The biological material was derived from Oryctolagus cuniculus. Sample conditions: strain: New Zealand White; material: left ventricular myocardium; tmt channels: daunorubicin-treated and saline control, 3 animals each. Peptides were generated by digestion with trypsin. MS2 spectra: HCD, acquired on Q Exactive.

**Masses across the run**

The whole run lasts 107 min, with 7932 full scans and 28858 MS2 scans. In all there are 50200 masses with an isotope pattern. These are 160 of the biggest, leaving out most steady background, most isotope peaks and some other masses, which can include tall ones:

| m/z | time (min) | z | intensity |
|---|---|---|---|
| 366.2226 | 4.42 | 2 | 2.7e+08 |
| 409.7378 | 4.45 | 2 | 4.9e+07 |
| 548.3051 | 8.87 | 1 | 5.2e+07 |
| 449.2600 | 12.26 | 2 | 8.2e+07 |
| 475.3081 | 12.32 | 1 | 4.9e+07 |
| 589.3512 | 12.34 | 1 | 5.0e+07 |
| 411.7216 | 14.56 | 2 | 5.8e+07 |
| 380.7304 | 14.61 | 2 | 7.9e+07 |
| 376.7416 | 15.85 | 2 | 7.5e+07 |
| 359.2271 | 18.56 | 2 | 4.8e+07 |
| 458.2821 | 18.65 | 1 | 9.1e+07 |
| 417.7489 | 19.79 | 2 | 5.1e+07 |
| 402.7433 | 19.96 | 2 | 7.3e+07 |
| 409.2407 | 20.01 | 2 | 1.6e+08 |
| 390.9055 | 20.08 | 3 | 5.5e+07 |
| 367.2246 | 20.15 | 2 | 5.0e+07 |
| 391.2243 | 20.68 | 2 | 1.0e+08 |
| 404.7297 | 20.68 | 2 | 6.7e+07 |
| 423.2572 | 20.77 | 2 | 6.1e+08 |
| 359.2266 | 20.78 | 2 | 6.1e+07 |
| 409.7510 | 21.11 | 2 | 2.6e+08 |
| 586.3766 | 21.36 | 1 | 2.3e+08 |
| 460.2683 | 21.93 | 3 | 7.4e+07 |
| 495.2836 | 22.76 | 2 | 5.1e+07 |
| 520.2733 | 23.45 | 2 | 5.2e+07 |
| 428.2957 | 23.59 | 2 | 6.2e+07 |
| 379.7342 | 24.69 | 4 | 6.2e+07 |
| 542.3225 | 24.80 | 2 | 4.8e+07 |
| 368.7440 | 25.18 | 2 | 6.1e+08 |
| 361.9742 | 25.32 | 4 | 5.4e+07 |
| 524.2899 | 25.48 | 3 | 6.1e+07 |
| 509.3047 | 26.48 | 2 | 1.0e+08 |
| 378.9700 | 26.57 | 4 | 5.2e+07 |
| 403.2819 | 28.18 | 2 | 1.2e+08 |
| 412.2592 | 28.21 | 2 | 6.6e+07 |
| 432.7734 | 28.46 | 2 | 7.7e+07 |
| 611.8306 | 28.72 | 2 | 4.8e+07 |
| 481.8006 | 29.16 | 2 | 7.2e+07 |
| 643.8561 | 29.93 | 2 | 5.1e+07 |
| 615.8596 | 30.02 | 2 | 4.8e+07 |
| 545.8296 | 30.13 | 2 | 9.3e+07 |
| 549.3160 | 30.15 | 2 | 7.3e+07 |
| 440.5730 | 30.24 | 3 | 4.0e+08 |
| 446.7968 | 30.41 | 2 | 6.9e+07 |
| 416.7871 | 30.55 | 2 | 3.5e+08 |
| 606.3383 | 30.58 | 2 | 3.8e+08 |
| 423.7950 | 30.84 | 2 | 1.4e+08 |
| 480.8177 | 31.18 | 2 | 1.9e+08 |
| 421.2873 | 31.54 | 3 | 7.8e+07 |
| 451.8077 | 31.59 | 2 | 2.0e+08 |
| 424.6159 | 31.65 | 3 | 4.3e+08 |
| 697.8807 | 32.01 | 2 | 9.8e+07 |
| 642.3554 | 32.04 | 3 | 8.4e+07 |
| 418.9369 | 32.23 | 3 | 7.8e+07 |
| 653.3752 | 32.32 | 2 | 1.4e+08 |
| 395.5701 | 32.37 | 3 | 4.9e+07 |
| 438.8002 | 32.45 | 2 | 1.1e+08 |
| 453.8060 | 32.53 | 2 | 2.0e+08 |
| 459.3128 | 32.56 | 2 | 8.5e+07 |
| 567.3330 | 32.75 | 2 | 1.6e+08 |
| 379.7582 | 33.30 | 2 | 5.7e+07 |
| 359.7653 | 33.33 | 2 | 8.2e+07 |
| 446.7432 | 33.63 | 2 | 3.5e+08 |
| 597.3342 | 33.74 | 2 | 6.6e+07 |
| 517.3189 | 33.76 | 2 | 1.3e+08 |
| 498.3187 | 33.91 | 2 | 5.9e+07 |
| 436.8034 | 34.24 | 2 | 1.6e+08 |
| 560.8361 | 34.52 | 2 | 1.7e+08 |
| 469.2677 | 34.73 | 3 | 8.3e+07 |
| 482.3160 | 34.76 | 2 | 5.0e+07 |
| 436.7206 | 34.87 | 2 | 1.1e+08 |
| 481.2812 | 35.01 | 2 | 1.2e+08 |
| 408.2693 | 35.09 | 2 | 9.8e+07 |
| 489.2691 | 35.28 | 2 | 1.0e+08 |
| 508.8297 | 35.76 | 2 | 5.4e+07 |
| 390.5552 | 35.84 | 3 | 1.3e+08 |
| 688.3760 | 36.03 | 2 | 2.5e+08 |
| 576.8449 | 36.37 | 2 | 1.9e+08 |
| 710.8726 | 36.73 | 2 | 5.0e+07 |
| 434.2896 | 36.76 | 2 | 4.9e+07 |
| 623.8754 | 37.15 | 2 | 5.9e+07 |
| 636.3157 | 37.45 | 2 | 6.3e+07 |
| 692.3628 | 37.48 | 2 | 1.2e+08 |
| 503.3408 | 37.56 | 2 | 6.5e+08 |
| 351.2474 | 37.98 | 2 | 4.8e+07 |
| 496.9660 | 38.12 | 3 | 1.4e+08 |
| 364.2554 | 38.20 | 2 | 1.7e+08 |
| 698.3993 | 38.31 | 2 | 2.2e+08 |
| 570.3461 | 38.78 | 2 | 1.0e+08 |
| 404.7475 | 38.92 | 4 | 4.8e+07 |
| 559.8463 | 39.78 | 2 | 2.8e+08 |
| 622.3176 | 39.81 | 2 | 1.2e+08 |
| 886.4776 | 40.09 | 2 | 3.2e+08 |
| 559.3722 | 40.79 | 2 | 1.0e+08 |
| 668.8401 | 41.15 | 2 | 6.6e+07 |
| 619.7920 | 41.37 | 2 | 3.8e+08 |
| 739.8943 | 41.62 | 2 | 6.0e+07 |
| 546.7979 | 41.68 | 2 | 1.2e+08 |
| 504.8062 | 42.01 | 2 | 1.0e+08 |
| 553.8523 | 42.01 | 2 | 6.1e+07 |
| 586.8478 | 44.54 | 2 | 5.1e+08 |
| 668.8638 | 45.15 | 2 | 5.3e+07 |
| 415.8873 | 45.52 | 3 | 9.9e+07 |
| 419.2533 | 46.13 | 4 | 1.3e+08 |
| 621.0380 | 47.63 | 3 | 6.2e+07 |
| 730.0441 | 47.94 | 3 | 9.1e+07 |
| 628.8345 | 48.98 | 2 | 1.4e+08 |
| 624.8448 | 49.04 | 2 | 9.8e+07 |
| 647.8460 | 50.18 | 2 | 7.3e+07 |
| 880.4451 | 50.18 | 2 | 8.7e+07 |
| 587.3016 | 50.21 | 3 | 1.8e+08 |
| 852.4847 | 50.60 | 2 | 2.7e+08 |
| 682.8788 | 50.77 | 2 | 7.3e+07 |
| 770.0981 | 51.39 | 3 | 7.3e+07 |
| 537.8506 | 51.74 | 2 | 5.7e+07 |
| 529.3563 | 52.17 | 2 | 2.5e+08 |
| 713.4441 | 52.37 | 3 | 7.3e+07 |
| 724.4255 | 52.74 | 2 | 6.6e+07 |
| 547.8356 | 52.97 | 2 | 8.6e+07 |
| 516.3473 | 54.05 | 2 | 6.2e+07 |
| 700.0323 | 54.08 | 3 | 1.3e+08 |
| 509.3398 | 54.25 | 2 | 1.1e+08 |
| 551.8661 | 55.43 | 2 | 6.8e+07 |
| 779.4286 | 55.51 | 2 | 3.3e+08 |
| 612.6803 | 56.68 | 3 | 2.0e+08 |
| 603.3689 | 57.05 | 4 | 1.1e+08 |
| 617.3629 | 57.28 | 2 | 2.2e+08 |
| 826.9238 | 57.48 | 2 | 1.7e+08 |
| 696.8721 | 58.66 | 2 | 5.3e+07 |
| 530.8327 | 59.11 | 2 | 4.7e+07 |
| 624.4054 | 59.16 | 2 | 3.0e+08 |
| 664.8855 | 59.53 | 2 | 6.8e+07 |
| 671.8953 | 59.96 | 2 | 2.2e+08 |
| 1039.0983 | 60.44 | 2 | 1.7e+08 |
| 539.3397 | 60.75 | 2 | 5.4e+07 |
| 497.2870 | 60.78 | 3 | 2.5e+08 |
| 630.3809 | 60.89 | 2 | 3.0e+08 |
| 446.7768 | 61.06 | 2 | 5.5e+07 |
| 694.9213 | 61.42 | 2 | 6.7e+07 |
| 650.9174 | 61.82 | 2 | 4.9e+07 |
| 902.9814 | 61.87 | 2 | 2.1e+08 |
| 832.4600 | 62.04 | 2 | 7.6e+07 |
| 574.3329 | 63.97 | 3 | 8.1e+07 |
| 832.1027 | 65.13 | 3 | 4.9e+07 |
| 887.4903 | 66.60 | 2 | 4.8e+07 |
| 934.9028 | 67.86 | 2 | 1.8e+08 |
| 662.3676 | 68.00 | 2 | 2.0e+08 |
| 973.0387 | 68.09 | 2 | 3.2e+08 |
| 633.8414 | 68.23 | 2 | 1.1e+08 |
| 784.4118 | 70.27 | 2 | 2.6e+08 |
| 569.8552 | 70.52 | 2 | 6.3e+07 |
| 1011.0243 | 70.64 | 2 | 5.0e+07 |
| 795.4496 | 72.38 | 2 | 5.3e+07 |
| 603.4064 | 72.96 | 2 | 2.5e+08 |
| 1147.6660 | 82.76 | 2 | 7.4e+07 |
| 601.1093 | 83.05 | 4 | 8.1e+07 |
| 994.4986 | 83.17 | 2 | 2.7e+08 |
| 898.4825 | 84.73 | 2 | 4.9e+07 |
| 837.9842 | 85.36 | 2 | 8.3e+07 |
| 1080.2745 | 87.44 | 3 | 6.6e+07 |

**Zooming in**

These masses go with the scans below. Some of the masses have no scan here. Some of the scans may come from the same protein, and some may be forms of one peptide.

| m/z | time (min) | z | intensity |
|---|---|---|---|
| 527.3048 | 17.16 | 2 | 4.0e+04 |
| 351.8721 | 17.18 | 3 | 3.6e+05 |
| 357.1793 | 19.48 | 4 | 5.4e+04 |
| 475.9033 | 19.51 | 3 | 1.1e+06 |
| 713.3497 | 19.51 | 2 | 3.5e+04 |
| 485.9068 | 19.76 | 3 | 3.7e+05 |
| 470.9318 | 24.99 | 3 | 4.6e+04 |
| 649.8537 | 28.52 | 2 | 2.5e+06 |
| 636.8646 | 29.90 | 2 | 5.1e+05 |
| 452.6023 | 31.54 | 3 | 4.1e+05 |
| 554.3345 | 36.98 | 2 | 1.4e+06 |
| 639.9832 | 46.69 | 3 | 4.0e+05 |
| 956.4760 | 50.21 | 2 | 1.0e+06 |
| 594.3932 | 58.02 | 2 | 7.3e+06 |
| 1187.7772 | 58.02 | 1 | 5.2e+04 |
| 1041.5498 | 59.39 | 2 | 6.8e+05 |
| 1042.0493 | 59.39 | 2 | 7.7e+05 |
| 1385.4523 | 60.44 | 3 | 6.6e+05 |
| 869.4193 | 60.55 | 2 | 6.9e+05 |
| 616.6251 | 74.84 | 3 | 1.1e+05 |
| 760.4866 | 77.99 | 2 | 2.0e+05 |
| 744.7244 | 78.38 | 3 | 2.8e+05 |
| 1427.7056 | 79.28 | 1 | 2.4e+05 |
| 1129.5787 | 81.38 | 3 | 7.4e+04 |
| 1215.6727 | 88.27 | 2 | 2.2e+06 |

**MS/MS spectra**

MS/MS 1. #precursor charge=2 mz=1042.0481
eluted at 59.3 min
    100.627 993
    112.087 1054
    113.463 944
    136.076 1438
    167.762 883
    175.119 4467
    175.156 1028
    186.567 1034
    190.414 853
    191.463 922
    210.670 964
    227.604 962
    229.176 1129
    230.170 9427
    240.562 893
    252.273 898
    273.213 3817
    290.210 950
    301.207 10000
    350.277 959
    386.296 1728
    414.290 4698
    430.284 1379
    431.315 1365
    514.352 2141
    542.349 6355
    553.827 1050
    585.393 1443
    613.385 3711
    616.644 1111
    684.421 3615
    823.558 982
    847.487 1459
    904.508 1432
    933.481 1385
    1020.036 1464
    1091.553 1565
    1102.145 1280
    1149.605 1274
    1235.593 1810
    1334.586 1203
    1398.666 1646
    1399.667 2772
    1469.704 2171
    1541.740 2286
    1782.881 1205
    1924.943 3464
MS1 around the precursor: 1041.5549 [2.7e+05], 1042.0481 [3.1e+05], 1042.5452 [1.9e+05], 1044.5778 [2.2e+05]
Peptide: (tmt)-ALQAAYGSSAPSMTSAALR via the M+1 peak (0.99)
Labelled peaks: 301.207 [b1] | 230.170 [intact tag] | 542.349 [b3] | 414.290 [b2] | 175.119 [y1] | 273.213 [a1] | 613.385 [b4] | 684.421 [b5] | 1399.667 [y14 iso1] | 1469.704 [y15] | 514.352 [a3] | 1235.593 [y13] | 386.296 [a2] | 1398.666 [y14] | 1091.553 [y11] | 847.487 [b6] | 585.393 [a4] | 136.076 [imm Y] | 904.508 [b7] | 933.481 [y9] | 1149.605 [b10] | 112.087 [imm R-NH3]

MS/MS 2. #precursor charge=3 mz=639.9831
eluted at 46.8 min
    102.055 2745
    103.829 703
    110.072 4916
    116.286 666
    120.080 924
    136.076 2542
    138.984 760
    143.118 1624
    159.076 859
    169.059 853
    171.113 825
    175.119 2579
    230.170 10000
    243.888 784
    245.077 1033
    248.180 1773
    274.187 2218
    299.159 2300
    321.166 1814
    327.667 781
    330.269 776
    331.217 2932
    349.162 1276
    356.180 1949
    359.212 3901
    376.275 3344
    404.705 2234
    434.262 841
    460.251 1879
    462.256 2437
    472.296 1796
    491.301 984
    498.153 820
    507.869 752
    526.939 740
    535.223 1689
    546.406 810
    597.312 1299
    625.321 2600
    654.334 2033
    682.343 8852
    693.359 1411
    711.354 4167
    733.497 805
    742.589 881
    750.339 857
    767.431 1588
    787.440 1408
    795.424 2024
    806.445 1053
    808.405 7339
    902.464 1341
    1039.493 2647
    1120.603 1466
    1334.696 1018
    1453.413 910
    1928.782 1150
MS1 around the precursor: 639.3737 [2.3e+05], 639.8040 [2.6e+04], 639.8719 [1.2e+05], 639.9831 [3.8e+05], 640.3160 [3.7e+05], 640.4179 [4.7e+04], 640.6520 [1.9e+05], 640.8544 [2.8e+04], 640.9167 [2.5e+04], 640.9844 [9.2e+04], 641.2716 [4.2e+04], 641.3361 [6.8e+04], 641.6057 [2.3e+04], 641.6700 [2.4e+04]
Peptide: (tmt)-TMYGLEDAPGGHGEVR (0.99)
Labelled peaks: 230.170 [intact tag] | 682.343 [b4] | 808.405 [y8] | 110.072 [imm H] | 711.354 [y7] | 331.217 [b1] | 102.055 [imm E] | 1039.493 [b7] | 625.321 [b3] | 175.119 [y1] | 136.076 [imm Y] | 462.256 [b2] | 299.159 [y5²⁺] | 404.705 [y8²⁺] | 274.187 [y2] | 654.334 [y6] | 795.424 [b5] | 356.180 [y7²⁺] | 460.251 [y4] | 535.223 [internal-PGGHGE] | 143.118 [internal-GL-CO] | 767.431 [a5] | 597.312 [y5] | 349.162 [internal-PGGH] | 245.077 [internal-ED] | 434.262 [a2] | 171.113 [internal-GL] | 327.667 [y6²⁺]

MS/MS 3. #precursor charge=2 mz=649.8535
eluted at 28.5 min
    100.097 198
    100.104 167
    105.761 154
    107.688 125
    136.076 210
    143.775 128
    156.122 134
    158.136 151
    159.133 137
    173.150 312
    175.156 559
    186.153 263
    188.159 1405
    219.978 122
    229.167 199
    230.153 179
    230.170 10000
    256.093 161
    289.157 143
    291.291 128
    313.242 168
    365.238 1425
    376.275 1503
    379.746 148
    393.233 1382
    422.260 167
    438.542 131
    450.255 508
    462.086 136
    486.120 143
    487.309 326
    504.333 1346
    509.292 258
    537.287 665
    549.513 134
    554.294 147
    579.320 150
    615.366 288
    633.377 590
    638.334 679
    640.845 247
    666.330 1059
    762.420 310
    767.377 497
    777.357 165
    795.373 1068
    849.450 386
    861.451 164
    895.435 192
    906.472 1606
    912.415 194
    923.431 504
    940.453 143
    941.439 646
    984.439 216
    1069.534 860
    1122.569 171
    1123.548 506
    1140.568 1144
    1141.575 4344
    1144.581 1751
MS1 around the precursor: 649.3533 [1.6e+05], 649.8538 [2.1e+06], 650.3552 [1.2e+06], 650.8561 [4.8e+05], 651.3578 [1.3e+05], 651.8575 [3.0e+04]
Peptide: (tmt)-YGSEEQK(tmt) (0.99)
Labelled peaks: 230.170 [intact tag] | 906.472 [y6] | 376.275 [y1] | 365.238 [a1] | 393.233 [b1] | 504.333 [y2] | 795.373 [b5] | 666.330 [b4] | 638.334 [a4] | 537.287 [b3] | 633.377 [y3] | 450.255 [b2] | 923.431 [b6] | 767.377 [a5] | 849.450 [y5] | 487.309 [y2-NH3] | 762.420 [y4] | 615.366 [y3-H2O] | 509.292 [a3] | 640.845 [parent-H2O²⁺] | 136.076 [imm Y] | 895.435 [a6] | 422.260 [a2] | 777.357 [b5-H2O]

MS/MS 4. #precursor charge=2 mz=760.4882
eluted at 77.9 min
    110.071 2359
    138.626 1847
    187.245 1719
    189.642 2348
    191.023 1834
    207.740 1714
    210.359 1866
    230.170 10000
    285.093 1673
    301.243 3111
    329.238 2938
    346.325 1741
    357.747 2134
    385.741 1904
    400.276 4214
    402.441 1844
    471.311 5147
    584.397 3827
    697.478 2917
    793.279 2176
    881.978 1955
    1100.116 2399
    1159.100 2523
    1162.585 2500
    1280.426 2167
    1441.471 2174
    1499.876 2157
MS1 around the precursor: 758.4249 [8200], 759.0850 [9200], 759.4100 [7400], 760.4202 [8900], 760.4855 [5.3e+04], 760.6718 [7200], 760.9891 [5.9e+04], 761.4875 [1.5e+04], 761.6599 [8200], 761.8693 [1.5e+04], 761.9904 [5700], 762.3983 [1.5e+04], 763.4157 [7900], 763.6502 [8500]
Peptide: (tmt)-VAAILQGVYK(tmt) (0.95)
Labelled peaks: 230.170 [intact tag] | 471.311 [b3] | 400.276 [b2] | 584.397 [b4] | 301.243 [a1] | 329.238 [b1] | 697.478 [b5]

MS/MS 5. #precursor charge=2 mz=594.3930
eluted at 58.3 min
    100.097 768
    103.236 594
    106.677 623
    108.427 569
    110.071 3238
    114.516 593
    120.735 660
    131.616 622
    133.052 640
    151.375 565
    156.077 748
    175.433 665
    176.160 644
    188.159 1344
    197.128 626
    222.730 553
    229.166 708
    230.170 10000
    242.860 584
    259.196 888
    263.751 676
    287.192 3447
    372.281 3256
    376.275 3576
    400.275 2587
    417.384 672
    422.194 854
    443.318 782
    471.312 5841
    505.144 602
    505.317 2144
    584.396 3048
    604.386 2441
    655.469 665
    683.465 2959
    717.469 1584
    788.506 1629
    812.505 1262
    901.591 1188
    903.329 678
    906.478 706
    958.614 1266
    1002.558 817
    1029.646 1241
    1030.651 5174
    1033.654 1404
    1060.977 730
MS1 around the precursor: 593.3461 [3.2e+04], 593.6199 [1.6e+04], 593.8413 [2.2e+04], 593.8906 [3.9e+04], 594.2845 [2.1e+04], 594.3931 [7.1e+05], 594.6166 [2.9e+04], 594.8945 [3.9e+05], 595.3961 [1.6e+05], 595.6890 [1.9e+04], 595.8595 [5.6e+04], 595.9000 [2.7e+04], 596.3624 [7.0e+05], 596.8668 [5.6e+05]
Peptide: (tmt)-GIALVEK(tmt) (0.99)
Labelled peaks: 230.170 [intact tag] | 471.312 [b3] | 376.275 [y1] | 287.192 [b1] | 372.281 [a2] | 584.396 [b4] | 683.465 [b5] | 400.275 [b2] | 604.386 [y3] | 505.317 [y2] | 788.506 [y5] | 717.469 [y4] | 812.505 [b6] | 901.591 [y6] | 259.196 [a1] | 443.318 [a3] | 655.469 [a5]

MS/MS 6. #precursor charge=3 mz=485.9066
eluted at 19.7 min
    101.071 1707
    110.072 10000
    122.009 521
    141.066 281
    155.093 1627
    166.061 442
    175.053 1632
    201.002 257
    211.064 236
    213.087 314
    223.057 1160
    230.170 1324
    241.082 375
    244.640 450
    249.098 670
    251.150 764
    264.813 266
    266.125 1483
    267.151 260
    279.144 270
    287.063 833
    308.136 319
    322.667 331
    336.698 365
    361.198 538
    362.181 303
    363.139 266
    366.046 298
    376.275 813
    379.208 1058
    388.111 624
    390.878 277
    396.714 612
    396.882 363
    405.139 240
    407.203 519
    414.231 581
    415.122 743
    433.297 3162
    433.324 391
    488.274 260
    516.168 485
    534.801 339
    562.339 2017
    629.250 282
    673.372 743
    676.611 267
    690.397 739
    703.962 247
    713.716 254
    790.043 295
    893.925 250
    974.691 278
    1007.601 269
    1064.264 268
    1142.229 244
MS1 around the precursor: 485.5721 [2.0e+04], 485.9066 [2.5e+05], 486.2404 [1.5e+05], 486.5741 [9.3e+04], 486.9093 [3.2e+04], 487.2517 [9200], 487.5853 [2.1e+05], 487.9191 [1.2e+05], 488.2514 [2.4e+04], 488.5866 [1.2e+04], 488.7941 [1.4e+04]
Peptide: TC(mmts)HQLHQEGK(tmt) (0.99)
Labelled peaks: 110.072 [imm H] | 433.297 [y2] | 562.339 [y3] | 101.071 [imm Q] | 266.125 [internal-HQ] | 230.170 [intact tag] | 223.057 [a2] | 379.208 [internal-HQL] | 287.063 [internal-C(mmts)H] | 376.275 [y1] | 251.150 [internal-LH] | 673.372 [y4-NH3] | 415.122 [internal-C(mmts)HQ] | 690.397 [y4] | 388.111 [b3] | 414.231 [y5²⁺] | 516.168 [b4] | 336.698 [y4-H2O²⁺] | 534.801 [y7²⁺] | 629.250 [b5]

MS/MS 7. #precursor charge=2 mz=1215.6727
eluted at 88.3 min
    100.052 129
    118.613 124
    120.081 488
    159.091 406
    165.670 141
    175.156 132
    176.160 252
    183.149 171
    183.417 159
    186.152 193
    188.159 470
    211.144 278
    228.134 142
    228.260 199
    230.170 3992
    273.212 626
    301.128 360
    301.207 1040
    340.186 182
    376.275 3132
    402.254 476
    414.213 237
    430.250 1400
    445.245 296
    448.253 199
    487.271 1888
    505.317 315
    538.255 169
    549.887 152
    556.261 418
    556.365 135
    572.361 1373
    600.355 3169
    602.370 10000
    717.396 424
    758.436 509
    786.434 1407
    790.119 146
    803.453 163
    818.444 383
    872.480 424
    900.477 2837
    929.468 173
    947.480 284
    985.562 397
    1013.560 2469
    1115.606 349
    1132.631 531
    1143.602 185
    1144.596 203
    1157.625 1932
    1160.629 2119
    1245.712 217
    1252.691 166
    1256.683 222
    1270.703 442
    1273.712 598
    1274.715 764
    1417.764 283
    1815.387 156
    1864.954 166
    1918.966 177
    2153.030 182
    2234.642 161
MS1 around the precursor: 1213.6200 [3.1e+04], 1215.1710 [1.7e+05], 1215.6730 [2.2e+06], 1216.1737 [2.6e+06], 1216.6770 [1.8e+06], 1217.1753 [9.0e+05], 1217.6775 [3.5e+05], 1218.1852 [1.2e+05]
Peptide: (tmt)-AEGLWNLFLPLETDPEK(tmt) (0.99)
Labelled peaks: 602.370 [y3] | 230.170 [intact tag] | 600.355 [b4] | 376.275 [y1] | 900.477 [b6] | 1013.560 [b7] | 1160.629 [b8] | 1157.625 [y8] | 487.271 [b3] | 786.434 [b5] | 430.250 [b2] | 572.361 [a4] | 301.207 [b1] | 1274.715 [b9 iso1] | 273.212 [a1] | 1273.712 [b9] | 1132.631 [a8] | 758.436 [a5] | 120.081 [imm F] | 402.254 [a2] | 1270.703 [y9] | 717.396 [y4] | 872.480 [a6] | 556.261 [internal-PLETD] | 159.091 [imm W] | 985.562 [a7] | 818.444 [y5] | 301.128 [internal-WN] | 505.317 [y2] | 947.480 [y6] | 1417.764 [y10] | 211.144 [internal-LP] | 414.213 [internal-LWN] | 1256.683 [b9-NH3] | 1245.712 [a9] | 1144.596 [b8-NH3 iso1] | 1143.602 [b8-NH3] | 340.186 [internal-PLE] | 929.468 [y6-H2O] | 183.149 [internal-LP-CO] | 1252.691 [y9-H2O] | 228.134 [internal-NL]

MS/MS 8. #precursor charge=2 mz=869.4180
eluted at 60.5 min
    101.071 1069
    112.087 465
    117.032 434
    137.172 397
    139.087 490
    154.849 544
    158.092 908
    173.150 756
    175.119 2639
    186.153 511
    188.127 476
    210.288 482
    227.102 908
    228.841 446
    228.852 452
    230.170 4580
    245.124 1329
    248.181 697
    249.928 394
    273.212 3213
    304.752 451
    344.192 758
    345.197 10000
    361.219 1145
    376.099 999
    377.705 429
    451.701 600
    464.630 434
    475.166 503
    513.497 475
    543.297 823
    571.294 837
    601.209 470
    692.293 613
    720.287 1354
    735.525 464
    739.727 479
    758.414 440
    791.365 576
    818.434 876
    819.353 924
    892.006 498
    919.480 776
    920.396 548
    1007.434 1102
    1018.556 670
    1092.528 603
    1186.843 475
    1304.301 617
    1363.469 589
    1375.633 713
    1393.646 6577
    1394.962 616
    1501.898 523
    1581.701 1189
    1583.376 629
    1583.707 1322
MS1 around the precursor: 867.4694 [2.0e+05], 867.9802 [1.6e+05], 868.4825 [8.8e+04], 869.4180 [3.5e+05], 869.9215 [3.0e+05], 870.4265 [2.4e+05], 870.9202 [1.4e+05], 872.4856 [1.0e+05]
Peptide: (tmt)-DPEC(mmts)VTSLQEVSR (0.90)
Labelled peaks: 345.197 [b1] | 1393.646 [y12] | 230.170 [intact tag] | 175.119 [y1] | 720.287 [b4] | 245.124 [y2-NH3] | 361.219 [y3] | 1007.434 [b7] | 101.071 [imm Q] | 376.099 [internal-PEC(mmts)] | 819.353 [b5] | 158.092 [y1-NH3] | 227.102 [internal-PE] | 818.434 [y7] | 571.294 [b3] | 543.297 [a3] | 919.480 [y8] | 344.192 [y3-NH3] | 1375.633 [y12-H2O] | 1018.556 [y9] | 692.293 [a4] | 791.365 [a5] | 920.396 [b6] | 475.166 [internal-PEC(mmts)V] | 112.087 [imm R-NH3]

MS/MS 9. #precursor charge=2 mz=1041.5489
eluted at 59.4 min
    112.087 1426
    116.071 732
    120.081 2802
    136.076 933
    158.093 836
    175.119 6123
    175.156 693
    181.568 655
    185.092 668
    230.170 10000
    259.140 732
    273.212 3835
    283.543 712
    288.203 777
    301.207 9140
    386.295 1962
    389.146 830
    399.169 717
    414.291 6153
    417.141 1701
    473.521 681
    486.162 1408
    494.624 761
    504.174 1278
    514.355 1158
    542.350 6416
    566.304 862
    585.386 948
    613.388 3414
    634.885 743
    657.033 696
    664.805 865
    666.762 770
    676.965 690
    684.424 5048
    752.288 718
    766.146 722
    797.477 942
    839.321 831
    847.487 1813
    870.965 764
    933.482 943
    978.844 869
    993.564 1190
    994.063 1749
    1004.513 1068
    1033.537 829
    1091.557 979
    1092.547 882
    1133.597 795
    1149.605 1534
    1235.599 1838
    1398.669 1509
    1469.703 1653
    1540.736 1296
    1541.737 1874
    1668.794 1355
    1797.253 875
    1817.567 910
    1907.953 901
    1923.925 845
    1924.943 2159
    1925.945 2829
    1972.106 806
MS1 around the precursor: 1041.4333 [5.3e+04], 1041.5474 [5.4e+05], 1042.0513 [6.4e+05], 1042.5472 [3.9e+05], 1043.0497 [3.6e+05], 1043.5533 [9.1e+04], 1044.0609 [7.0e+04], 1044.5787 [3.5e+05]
Peptide: (tmt)-ALQAAYGSSAPSMTSAALR (0.99)
Labelled peaks: 230.170 [intact tag] | 301.207 [b1] | 542.350 [b3] | 414.291 [b2] | 175.119 [y1] | 684.424 [b5] | 273.212 [a1] | 613.388 [b4] | 386.295 [a2] | 1541.737 [y16 iso1] | 1235.599 [y13] | 847.487 [b6] | 1469.703 [y15] | 1149.605 [b10] | 1398.669 [y14] | 112.087 [imm R-NH3] | 1668.794 [y17] | 1540.736 [y16] | 514.355 [a3] | 1004.513 [y10] | 1091.557 [y11] | 933.482 [y9] | 136.076 [imm Y] | 1907.953 [b18] | 158.093 [y1-NH3] | 288.203 [y2] | 185.092 [internal-PS]

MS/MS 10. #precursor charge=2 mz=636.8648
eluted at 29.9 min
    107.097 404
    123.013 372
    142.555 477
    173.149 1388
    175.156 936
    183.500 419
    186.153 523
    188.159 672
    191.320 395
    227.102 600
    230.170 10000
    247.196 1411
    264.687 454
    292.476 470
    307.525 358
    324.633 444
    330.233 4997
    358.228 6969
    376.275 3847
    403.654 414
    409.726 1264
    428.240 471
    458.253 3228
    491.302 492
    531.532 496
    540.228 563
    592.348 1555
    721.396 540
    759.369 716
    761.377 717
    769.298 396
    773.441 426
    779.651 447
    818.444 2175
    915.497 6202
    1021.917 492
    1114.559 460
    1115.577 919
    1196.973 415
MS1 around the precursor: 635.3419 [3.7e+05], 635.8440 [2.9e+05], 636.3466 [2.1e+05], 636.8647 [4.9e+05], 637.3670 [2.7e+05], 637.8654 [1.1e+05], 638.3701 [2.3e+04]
Peptide: (tmt)-QPPETDK(tmt) (0.99)
Labelled peaks: 230.170 [intact tag] | 358.228 [b1] | 915.497 [y6] | 330.233 [a1] | 376.275 [y1] | 458.253 [y6²⁺] | 818.444 [y5] | 592.348 [y3] | 409.726 [y5²⁺] | 227.102 [internal-PE] | 540.228 [internal-PPETD] | 721.396 [y4] | 491.302 [y2]

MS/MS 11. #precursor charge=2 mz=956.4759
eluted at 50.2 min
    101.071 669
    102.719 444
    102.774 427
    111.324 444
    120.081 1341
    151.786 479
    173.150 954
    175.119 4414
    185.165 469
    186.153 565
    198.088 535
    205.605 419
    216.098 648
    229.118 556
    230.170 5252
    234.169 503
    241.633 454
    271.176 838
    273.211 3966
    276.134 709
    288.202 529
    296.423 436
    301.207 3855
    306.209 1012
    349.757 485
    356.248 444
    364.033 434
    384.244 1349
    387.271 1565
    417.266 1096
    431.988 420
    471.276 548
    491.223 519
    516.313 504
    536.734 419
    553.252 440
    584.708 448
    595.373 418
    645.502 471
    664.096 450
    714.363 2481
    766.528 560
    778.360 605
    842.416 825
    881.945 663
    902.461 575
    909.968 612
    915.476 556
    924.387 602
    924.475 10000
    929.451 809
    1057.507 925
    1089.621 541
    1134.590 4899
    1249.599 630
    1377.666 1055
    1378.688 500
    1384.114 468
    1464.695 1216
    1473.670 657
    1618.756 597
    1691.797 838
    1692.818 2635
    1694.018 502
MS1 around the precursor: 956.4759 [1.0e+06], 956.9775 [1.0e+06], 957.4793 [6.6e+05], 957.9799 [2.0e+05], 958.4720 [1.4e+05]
Peptide: (tmt)-AM(ox)SQDGASQFQEVIR (0.99)
Labelled peaks: 924.475 [parent-CH4SO²⁺] | 230.170 [intact tag] | 1134.590 [y10] | 175.119 [y1] | 273.211 [a1] | 301.207 [b1] | 714.363 [b5-CH4SO] | 387.271 [y3] | 384.244 [b2-CH4SO] | 120.081 [imm F] | 1464.695 [y13] | 1377.666 [y12] | 1057.507 [b9-CH4SO] | 271.176 [y2-NH3] | 842.416 [b7-CH4SO] | 929.451 [b8-CH4SO] | 101.071 [imm Q] | 216.098 [internal-GAS] | 1249.599 [y11] | 778.360 [b5] | 902.461 [y7-NH3] | 471.276 [b3-CH4SO] | 198.088 [internal-GAS-H2O] | 288.202 [y2] | 491.223 [internal-SQFQ] | 516.313 [y4]

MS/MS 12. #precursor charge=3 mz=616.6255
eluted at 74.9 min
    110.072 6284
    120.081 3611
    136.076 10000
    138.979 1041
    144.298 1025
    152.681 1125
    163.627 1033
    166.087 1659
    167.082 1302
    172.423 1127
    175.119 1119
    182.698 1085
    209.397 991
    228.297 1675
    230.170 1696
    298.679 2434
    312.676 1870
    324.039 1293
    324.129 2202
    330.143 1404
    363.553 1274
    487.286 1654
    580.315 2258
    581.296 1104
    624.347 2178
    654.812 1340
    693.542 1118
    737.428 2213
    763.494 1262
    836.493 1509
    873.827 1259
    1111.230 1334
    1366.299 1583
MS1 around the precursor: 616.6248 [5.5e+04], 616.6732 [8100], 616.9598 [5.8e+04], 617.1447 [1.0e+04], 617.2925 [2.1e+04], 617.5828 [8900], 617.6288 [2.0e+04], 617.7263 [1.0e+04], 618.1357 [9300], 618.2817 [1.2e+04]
Peptide: (tmt)-AWHLVAHDC(mmts)PNYF (0.99)
Labelled peaks: 136.076 [imm Y] | 110.072 [imm H] | 120.081 [imm F] | 580.315 [b8²⁺] | 737.428 [b4] | 324.129 [internal-AHD] | 624.347 [b3] | 312.676 [b3²⁺] | 230.170 [intact tag] | 166.087 [y1] | 487.286 [b2] | 836.493 [b5] | 654.812 [b9²⁺]

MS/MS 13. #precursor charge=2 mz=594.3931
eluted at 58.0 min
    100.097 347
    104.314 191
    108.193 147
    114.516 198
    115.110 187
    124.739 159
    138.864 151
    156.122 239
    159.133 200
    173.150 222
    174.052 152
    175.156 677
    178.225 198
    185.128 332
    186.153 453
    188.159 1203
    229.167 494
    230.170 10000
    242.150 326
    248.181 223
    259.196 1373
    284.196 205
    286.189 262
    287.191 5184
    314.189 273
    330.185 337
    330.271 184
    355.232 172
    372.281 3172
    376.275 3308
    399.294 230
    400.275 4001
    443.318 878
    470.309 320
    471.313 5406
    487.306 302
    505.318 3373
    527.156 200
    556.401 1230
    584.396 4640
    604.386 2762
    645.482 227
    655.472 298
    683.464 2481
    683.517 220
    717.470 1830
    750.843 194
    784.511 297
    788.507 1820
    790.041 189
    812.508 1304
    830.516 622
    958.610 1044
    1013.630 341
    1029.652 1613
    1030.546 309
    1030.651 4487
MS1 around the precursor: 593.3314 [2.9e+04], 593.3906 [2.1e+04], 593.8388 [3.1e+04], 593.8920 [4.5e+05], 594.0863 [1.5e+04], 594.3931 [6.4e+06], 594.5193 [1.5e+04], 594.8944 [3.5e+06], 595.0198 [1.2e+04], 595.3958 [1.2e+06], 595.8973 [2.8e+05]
Same precursor as scan 5 and at about the same time. Shared peaks include that scan's b4, b5, b6, y1, y2, y3, y4 and y5.
Peptide: (tmt)-GIALVEK(tmt) (0.99)
Labelled peaks: 230.170 [intact tag] | 471.313 [b3] | 287.191 [b1] | 584.396 [b4] | 400.275 [b2] | 505.318 [y2] | 376.275 [y1] | 372.281 [a2] | 604.386 [y3] | 683.464 [b5] | 717.470 [y4] | 788.507 [y5] | 259.196 [a1] | 812.508 [b6] | 556.401 [a4] | 443.318 [a3] | 185.128 [internal-IA] | 487.306 [y2-H2O] | 655.472 [a5] | 784.511 [a6] | 284.196 [internal-ALV]

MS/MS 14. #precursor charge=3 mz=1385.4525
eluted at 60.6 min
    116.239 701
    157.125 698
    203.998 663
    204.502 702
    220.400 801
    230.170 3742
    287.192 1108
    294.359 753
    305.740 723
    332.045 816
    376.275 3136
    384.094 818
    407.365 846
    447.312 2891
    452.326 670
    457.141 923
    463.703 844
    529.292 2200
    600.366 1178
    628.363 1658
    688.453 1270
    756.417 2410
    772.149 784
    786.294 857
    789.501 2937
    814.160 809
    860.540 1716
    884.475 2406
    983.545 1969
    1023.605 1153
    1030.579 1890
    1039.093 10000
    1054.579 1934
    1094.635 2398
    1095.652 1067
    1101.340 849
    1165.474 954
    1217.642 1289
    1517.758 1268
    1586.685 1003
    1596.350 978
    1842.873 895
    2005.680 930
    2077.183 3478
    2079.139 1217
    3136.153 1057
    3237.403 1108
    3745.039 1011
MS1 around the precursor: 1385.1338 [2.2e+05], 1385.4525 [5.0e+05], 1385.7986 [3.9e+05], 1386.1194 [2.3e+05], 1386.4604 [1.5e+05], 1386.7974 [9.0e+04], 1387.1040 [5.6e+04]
Peptide: (tmt)-VC(mmts)K(tmt)LFLDNRSSVVAALLFTVHPIHTEAVTGVVGR via the M+1 peak (0.50); (tmt)-GMYGIENEVFLSLPC(mmts)ILNARGLTSVINQK(tmt)LK(tmt) (0.15); (tmt)-M(ox)VVTAVGVNSQTGIIFTLLGAGGEEEEK(tmt)K(tmt)DK(tmt) via the M+1 peak (0.10); something unlisted (0.25)
Another sequence also explains some of the peaks.
Labelled peaks (top candidate): 230.170 [intact tag] | 884.475 [b11²⁺] | 983.545 [b13²⁺] | 1054.579 [b15²⁺] | 1095.652 [b5]

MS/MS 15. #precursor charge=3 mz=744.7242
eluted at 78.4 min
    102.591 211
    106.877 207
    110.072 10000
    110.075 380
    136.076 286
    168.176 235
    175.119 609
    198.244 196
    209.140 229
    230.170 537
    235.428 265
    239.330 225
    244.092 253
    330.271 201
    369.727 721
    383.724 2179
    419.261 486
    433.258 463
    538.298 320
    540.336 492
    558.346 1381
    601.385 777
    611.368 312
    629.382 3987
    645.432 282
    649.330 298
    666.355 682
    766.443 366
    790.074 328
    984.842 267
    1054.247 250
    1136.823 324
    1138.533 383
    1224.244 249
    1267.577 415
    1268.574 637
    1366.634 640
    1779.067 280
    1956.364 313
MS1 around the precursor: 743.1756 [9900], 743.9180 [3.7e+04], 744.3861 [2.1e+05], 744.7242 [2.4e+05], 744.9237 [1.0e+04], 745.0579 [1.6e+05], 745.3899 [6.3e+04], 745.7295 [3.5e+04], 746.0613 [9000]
Peptide: (tmt)-ALGSAHVVEDEIDQYLSR via the M+1 peak (0.99)
Labelled peaks: 110.072 [imm H] | 629.382 [b5] | 383.724 [b6²⁺] | 558.346 [b4] | 601.385 [a5] | 666.355 [y5] | 1268.574 [y10 iso1] | 175.119 [y1] | 230.170 [intact tag] | 540.336 [b4-H2O] | 433.258 [b7²⁺] | 1267.577 [y10] | 1138.533 [y9] | 766.443 [b6] | 538.298 [y4] | 611.368 [b5-H2O] | 649.330 [y5-NH3] | 136.076 [imm Y] | 244.092 [internal-DQ]

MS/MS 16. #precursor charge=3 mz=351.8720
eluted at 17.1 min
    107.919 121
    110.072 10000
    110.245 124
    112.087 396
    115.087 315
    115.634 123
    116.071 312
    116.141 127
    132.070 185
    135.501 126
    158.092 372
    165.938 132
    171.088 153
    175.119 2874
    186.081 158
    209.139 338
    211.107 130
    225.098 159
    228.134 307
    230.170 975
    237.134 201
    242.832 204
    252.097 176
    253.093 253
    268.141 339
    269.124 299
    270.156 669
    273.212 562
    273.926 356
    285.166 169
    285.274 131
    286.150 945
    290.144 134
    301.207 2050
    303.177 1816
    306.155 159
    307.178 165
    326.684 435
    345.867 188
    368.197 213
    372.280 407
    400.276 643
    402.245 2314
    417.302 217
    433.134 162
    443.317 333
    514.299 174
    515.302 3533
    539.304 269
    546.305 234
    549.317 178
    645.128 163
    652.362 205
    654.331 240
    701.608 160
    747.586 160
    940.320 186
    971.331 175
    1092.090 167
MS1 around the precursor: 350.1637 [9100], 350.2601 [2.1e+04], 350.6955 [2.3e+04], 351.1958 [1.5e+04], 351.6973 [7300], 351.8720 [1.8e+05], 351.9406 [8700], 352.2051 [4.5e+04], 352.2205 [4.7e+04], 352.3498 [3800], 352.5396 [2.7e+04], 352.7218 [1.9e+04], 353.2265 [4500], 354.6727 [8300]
Peptide: (tmt)-AVDHVQR (0.99)
Labelled peaks: 110.072 [imm H] | 515.302 [b3] | 175.119 [y1] | 402.245 [y3] | 301.207 [b1] | 303.177 [y2] | 230.170 [intact tag] | 286.150 [y2-NH3] | 270.156 [y4²⁺] | 400.276 [b2] | 273.212 [a1] | 326.684 [b4²⁺] | 372.280 [a2] | 112.087 [imm R-NH3] | 158.092 [y1-NH3] | 209.139 [internal-HV-CO] | 228.134 [internal-VQ] | 539.304 [y4] | 253.093 [internal-DH] | 654.331 [y5] | 368.197 [y6-H2O²⁺] | 652.362 [b4] | 237.134 [internal-HV] | 345.867 [parent-H2O³⁺] | 285.166 [y2-H2O] | 225.098 [internal-DH-CO]

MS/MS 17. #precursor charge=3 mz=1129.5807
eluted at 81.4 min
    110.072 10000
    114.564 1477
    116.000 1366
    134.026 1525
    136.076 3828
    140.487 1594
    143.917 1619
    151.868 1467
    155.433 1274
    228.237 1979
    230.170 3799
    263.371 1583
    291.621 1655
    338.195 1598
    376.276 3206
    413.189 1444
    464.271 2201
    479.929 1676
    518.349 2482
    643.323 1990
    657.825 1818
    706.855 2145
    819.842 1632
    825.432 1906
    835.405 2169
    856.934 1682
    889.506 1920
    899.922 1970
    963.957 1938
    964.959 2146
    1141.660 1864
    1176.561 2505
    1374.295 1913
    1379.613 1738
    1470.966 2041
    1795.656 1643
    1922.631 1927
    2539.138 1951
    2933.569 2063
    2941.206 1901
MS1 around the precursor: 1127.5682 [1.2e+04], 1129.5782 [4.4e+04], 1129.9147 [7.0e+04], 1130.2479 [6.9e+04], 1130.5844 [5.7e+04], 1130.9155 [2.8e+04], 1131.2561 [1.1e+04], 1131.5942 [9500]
Peptide: (tmt)-SFPTYYTSHVQEEQIEVEETIEAAK(tmt) (0.90)
Labelled peaks: 110.072 [imm H] | 136.076 [imm Y] | 230.170 [intact tag] | 376.276 [y1] | 518.349 [y3] | 464.271 [b2] | 835.405 [b12²⁺] | 706.855 [b10²⁺] | 899.922 [b13²⁺] | 963.957 [b14²⁺] | 825.432 [b5]

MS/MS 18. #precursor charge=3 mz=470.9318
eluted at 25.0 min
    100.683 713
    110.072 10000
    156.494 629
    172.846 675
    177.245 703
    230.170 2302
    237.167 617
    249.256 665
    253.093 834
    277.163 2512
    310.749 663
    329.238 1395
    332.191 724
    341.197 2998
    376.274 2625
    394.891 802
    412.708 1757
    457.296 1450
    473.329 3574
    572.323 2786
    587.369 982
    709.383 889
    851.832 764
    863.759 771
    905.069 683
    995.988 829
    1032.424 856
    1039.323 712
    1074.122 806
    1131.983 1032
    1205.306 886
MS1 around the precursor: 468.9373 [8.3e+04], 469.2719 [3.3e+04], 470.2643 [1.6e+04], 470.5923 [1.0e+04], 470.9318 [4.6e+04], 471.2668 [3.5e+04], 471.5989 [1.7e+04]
Peptide: (tmt)-VQN(deam)HDNPK(tmt) (0.99)
Labelled peaks: 110.072 [imm H] | 473.329 [y2] | 572.323 [b3] | 376.274 [y1] | 230.170 [intact tag] | 412.708 [b5²⁺] | 457.296 [b2] | 329.238 [b1] | 587.369 [y3] | 709.383 [b4] | 253.093 [internal-N(deam)H] | 237.167 [y2²⁺]

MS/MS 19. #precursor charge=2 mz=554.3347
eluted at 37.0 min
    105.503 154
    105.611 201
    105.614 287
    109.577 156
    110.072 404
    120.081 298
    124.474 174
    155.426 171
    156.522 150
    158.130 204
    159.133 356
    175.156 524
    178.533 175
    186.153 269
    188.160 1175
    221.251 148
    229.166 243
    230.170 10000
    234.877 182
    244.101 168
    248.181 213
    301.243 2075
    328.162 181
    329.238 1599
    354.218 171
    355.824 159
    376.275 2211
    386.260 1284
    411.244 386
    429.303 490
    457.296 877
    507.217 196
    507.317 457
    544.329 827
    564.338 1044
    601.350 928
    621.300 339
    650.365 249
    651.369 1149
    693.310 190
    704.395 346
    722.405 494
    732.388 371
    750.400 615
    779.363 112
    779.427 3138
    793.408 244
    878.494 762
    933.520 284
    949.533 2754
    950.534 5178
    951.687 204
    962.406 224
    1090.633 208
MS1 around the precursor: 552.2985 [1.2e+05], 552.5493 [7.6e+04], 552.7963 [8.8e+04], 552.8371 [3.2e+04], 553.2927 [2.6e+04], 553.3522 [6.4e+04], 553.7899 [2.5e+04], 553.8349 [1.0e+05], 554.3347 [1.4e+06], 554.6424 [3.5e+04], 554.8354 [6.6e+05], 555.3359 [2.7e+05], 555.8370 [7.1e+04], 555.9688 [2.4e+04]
Peptide: (tmt)-GIGSGMK(tmt) (0.95)
Labelled peaks: 230.170 [intact tag] | 376.275 [y1] | 651.369 [y4] | 564.338 [y3] | 601.350 [b5] | 457.296 [b3] | 544.329 [b4] | 429.303 [a3] | 507.317 [y2] | 411.244 [y6²⁺] | 732.388 [b6] | 704.395 [a6]

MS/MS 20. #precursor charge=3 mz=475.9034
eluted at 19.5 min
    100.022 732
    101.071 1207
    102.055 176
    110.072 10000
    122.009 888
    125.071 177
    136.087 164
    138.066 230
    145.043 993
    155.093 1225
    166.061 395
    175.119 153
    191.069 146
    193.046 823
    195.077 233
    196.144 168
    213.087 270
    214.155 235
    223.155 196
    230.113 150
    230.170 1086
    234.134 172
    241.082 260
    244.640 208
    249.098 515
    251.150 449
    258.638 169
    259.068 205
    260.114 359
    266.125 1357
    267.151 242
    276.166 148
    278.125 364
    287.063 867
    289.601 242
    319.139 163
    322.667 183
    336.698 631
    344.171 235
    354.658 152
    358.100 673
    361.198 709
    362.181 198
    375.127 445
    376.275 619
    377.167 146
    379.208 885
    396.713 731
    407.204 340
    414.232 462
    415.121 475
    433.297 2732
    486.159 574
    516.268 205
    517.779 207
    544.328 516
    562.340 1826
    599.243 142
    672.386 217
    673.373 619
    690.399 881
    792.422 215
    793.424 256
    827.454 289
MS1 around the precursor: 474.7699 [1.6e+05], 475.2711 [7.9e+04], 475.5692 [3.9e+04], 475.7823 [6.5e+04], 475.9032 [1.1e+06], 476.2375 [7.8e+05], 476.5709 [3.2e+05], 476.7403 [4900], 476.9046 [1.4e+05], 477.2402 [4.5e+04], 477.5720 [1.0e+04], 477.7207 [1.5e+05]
Peptide: AC(mmts)HQLHQEGK(tmt) (0.99)
Labelled peaks: 110.072 [imm H] | 433.297 [y2] | 562.340 [y3] | 266.125 [internal-HQ] | 101.071 [imm Q] | 230.170 [intact tag] | 379.208 [internal-HQL] | 690.399 [y4] | 287.063 [internal-C(mmts)H] | 193.046 [a2] | 358.100 [b3] | 336.698 [y4-H2O²⁺] | 376.275 [y1] | 673.373 [y4-NH3] | 486.159 [b4] | 544.328 [y3-H2O] | 415.121 [internal-C(mmts)HQ] | 414.232 [y5²⁺] | 251.150 [internal-LH] | 827.454 [y5] | 672.386 [y4-H2O] | 259.068 [internal-C(mmts)H-CO] | 516.268 [internal-HQLH] | 223.155 [internal-LH-CO] | 102.055 [imm E] | 599.243 [b5]

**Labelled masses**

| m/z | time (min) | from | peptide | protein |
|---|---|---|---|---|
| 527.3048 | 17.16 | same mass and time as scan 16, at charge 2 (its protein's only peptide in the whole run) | (tmt)-AVDHVQR | TSPAN7 (rests on one peptide) |
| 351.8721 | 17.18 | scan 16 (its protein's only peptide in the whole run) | (tmt)-AVDHVQR | TSPAN7 (rests on one peptide) |
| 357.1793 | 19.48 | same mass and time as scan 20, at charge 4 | AC(mmts)HQLHQEGK(tmt) | a variant or close relative of NADP-dependent oxidoreductase domain-containing protein (G1T7S1) |
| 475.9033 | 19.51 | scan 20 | AC(mmts)HQLHQEGK(tmt) | a variant or close relative of NADP-dependent oxidoreductase domain-containing protein (G1T7S1) |
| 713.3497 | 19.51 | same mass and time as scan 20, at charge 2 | AC(mmts)HQLHQEGK(tmt) | a variant or close relative of NADP-dependent oxidoreductase domain-containing protein (G1T7S1) |
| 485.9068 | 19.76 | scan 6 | TC(mmts)HQLHQEGK(tmt) | NADP-dependent oxidoreductase domain-containing protein (G1T7S1) |
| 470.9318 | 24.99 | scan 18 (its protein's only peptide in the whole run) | (tmt)-VQN(deam)HDNPK(tmt) | ABCB7 (rests on one peptide) |
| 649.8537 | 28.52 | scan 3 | (tmt)-YGSEEQK(tmt) | ACAD10 |
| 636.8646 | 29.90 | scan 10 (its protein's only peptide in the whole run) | (tmt)-QPPETDK(tmt) | Metadherin (A0A5F9CJY6) (rests on one peptide) |
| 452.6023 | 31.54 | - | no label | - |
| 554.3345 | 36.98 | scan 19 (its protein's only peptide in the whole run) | (tmt)-GIGSGMK(tmt) | EPHA4 (rests on one peptide) |
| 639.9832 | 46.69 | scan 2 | (tmt)-TMYGLEDAPGGHGEVR | ACAD10 |
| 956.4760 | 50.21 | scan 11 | (tmt)-AM(ox)SQDGASQFQEVIR | UGP2 |
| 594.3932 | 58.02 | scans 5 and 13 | (tmt)-GIALVEK(tmt) | NADP-dependent oxidoreductase domain-containing protein (G1T7S1) |
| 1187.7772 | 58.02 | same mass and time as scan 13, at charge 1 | (tmt)-GIALVEK(tmt) | NADP-dependent oxidoreductase domain-containing protein (G1T7S1) |
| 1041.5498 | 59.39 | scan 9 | (tmt)-ALQAAYGSSAPSMTSAALR | NADP-dependent oxidoreductase domain-containing protein (G1T7S1) |
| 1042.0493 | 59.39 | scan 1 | (tmt)-ALQAAYGSSAPSMTSAALR via the M+1 peak | NADP-dependent oxidoreductase domain-containing protein (G1T7S1) |
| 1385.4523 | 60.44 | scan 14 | (tmt)-VC(mmts)K(tmt)LFLDNRSSVVAALLFTVHPIHTEAVTGVVGR via the M+1 peak (only a guess) | - |
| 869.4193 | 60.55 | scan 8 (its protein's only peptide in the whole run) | (tmt)-DPEC(mmts)VTSLQEVSR | CTSA (rests on one peptide) |
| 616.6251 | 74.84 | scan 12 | (tmt)-AWHLVAHDC(mmts)PNYF | NADP-dependent oxidoreductase domain-containing protein (G1T7S1) |
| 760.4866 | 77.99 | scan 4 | (tmt)-VAAILQGVYK(tmt) | ACAD10 |
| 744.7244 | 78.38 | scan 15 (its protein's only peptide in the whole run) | (tmt)-ALGSAHVVEDEIDQYLSR via the M+1 peak | NPLOC4 (rests on one peptide) |
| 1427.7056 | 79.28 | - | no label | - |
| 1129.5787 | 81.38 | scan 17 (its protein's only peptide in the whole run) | (tmt)-SFPTYYTSHVQEEQIEVEETIEAAK(tmt) | NEFL (rests on one peptide) |
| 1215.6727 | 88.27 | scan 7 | (tmt)-AEGLWNLFLPLETDPEK(tmt) | ACAD10 |

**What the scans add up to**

- Scans 1, 5, 6, 9, 12, 13 and 20: 5 peptides of NADP-dependent oxidoreductase domain-containing protein (LOC100353185, G1T7S1) or of its close relatives.
- Scans 2, 3, 4 and 7: 4 peptides of Acyl-CoA dehydrogenase family member 10 (ACAD10, G1T161). These scans cover residues 565-574, 712-728, 772-778 and 875-890 of its 1061 residues.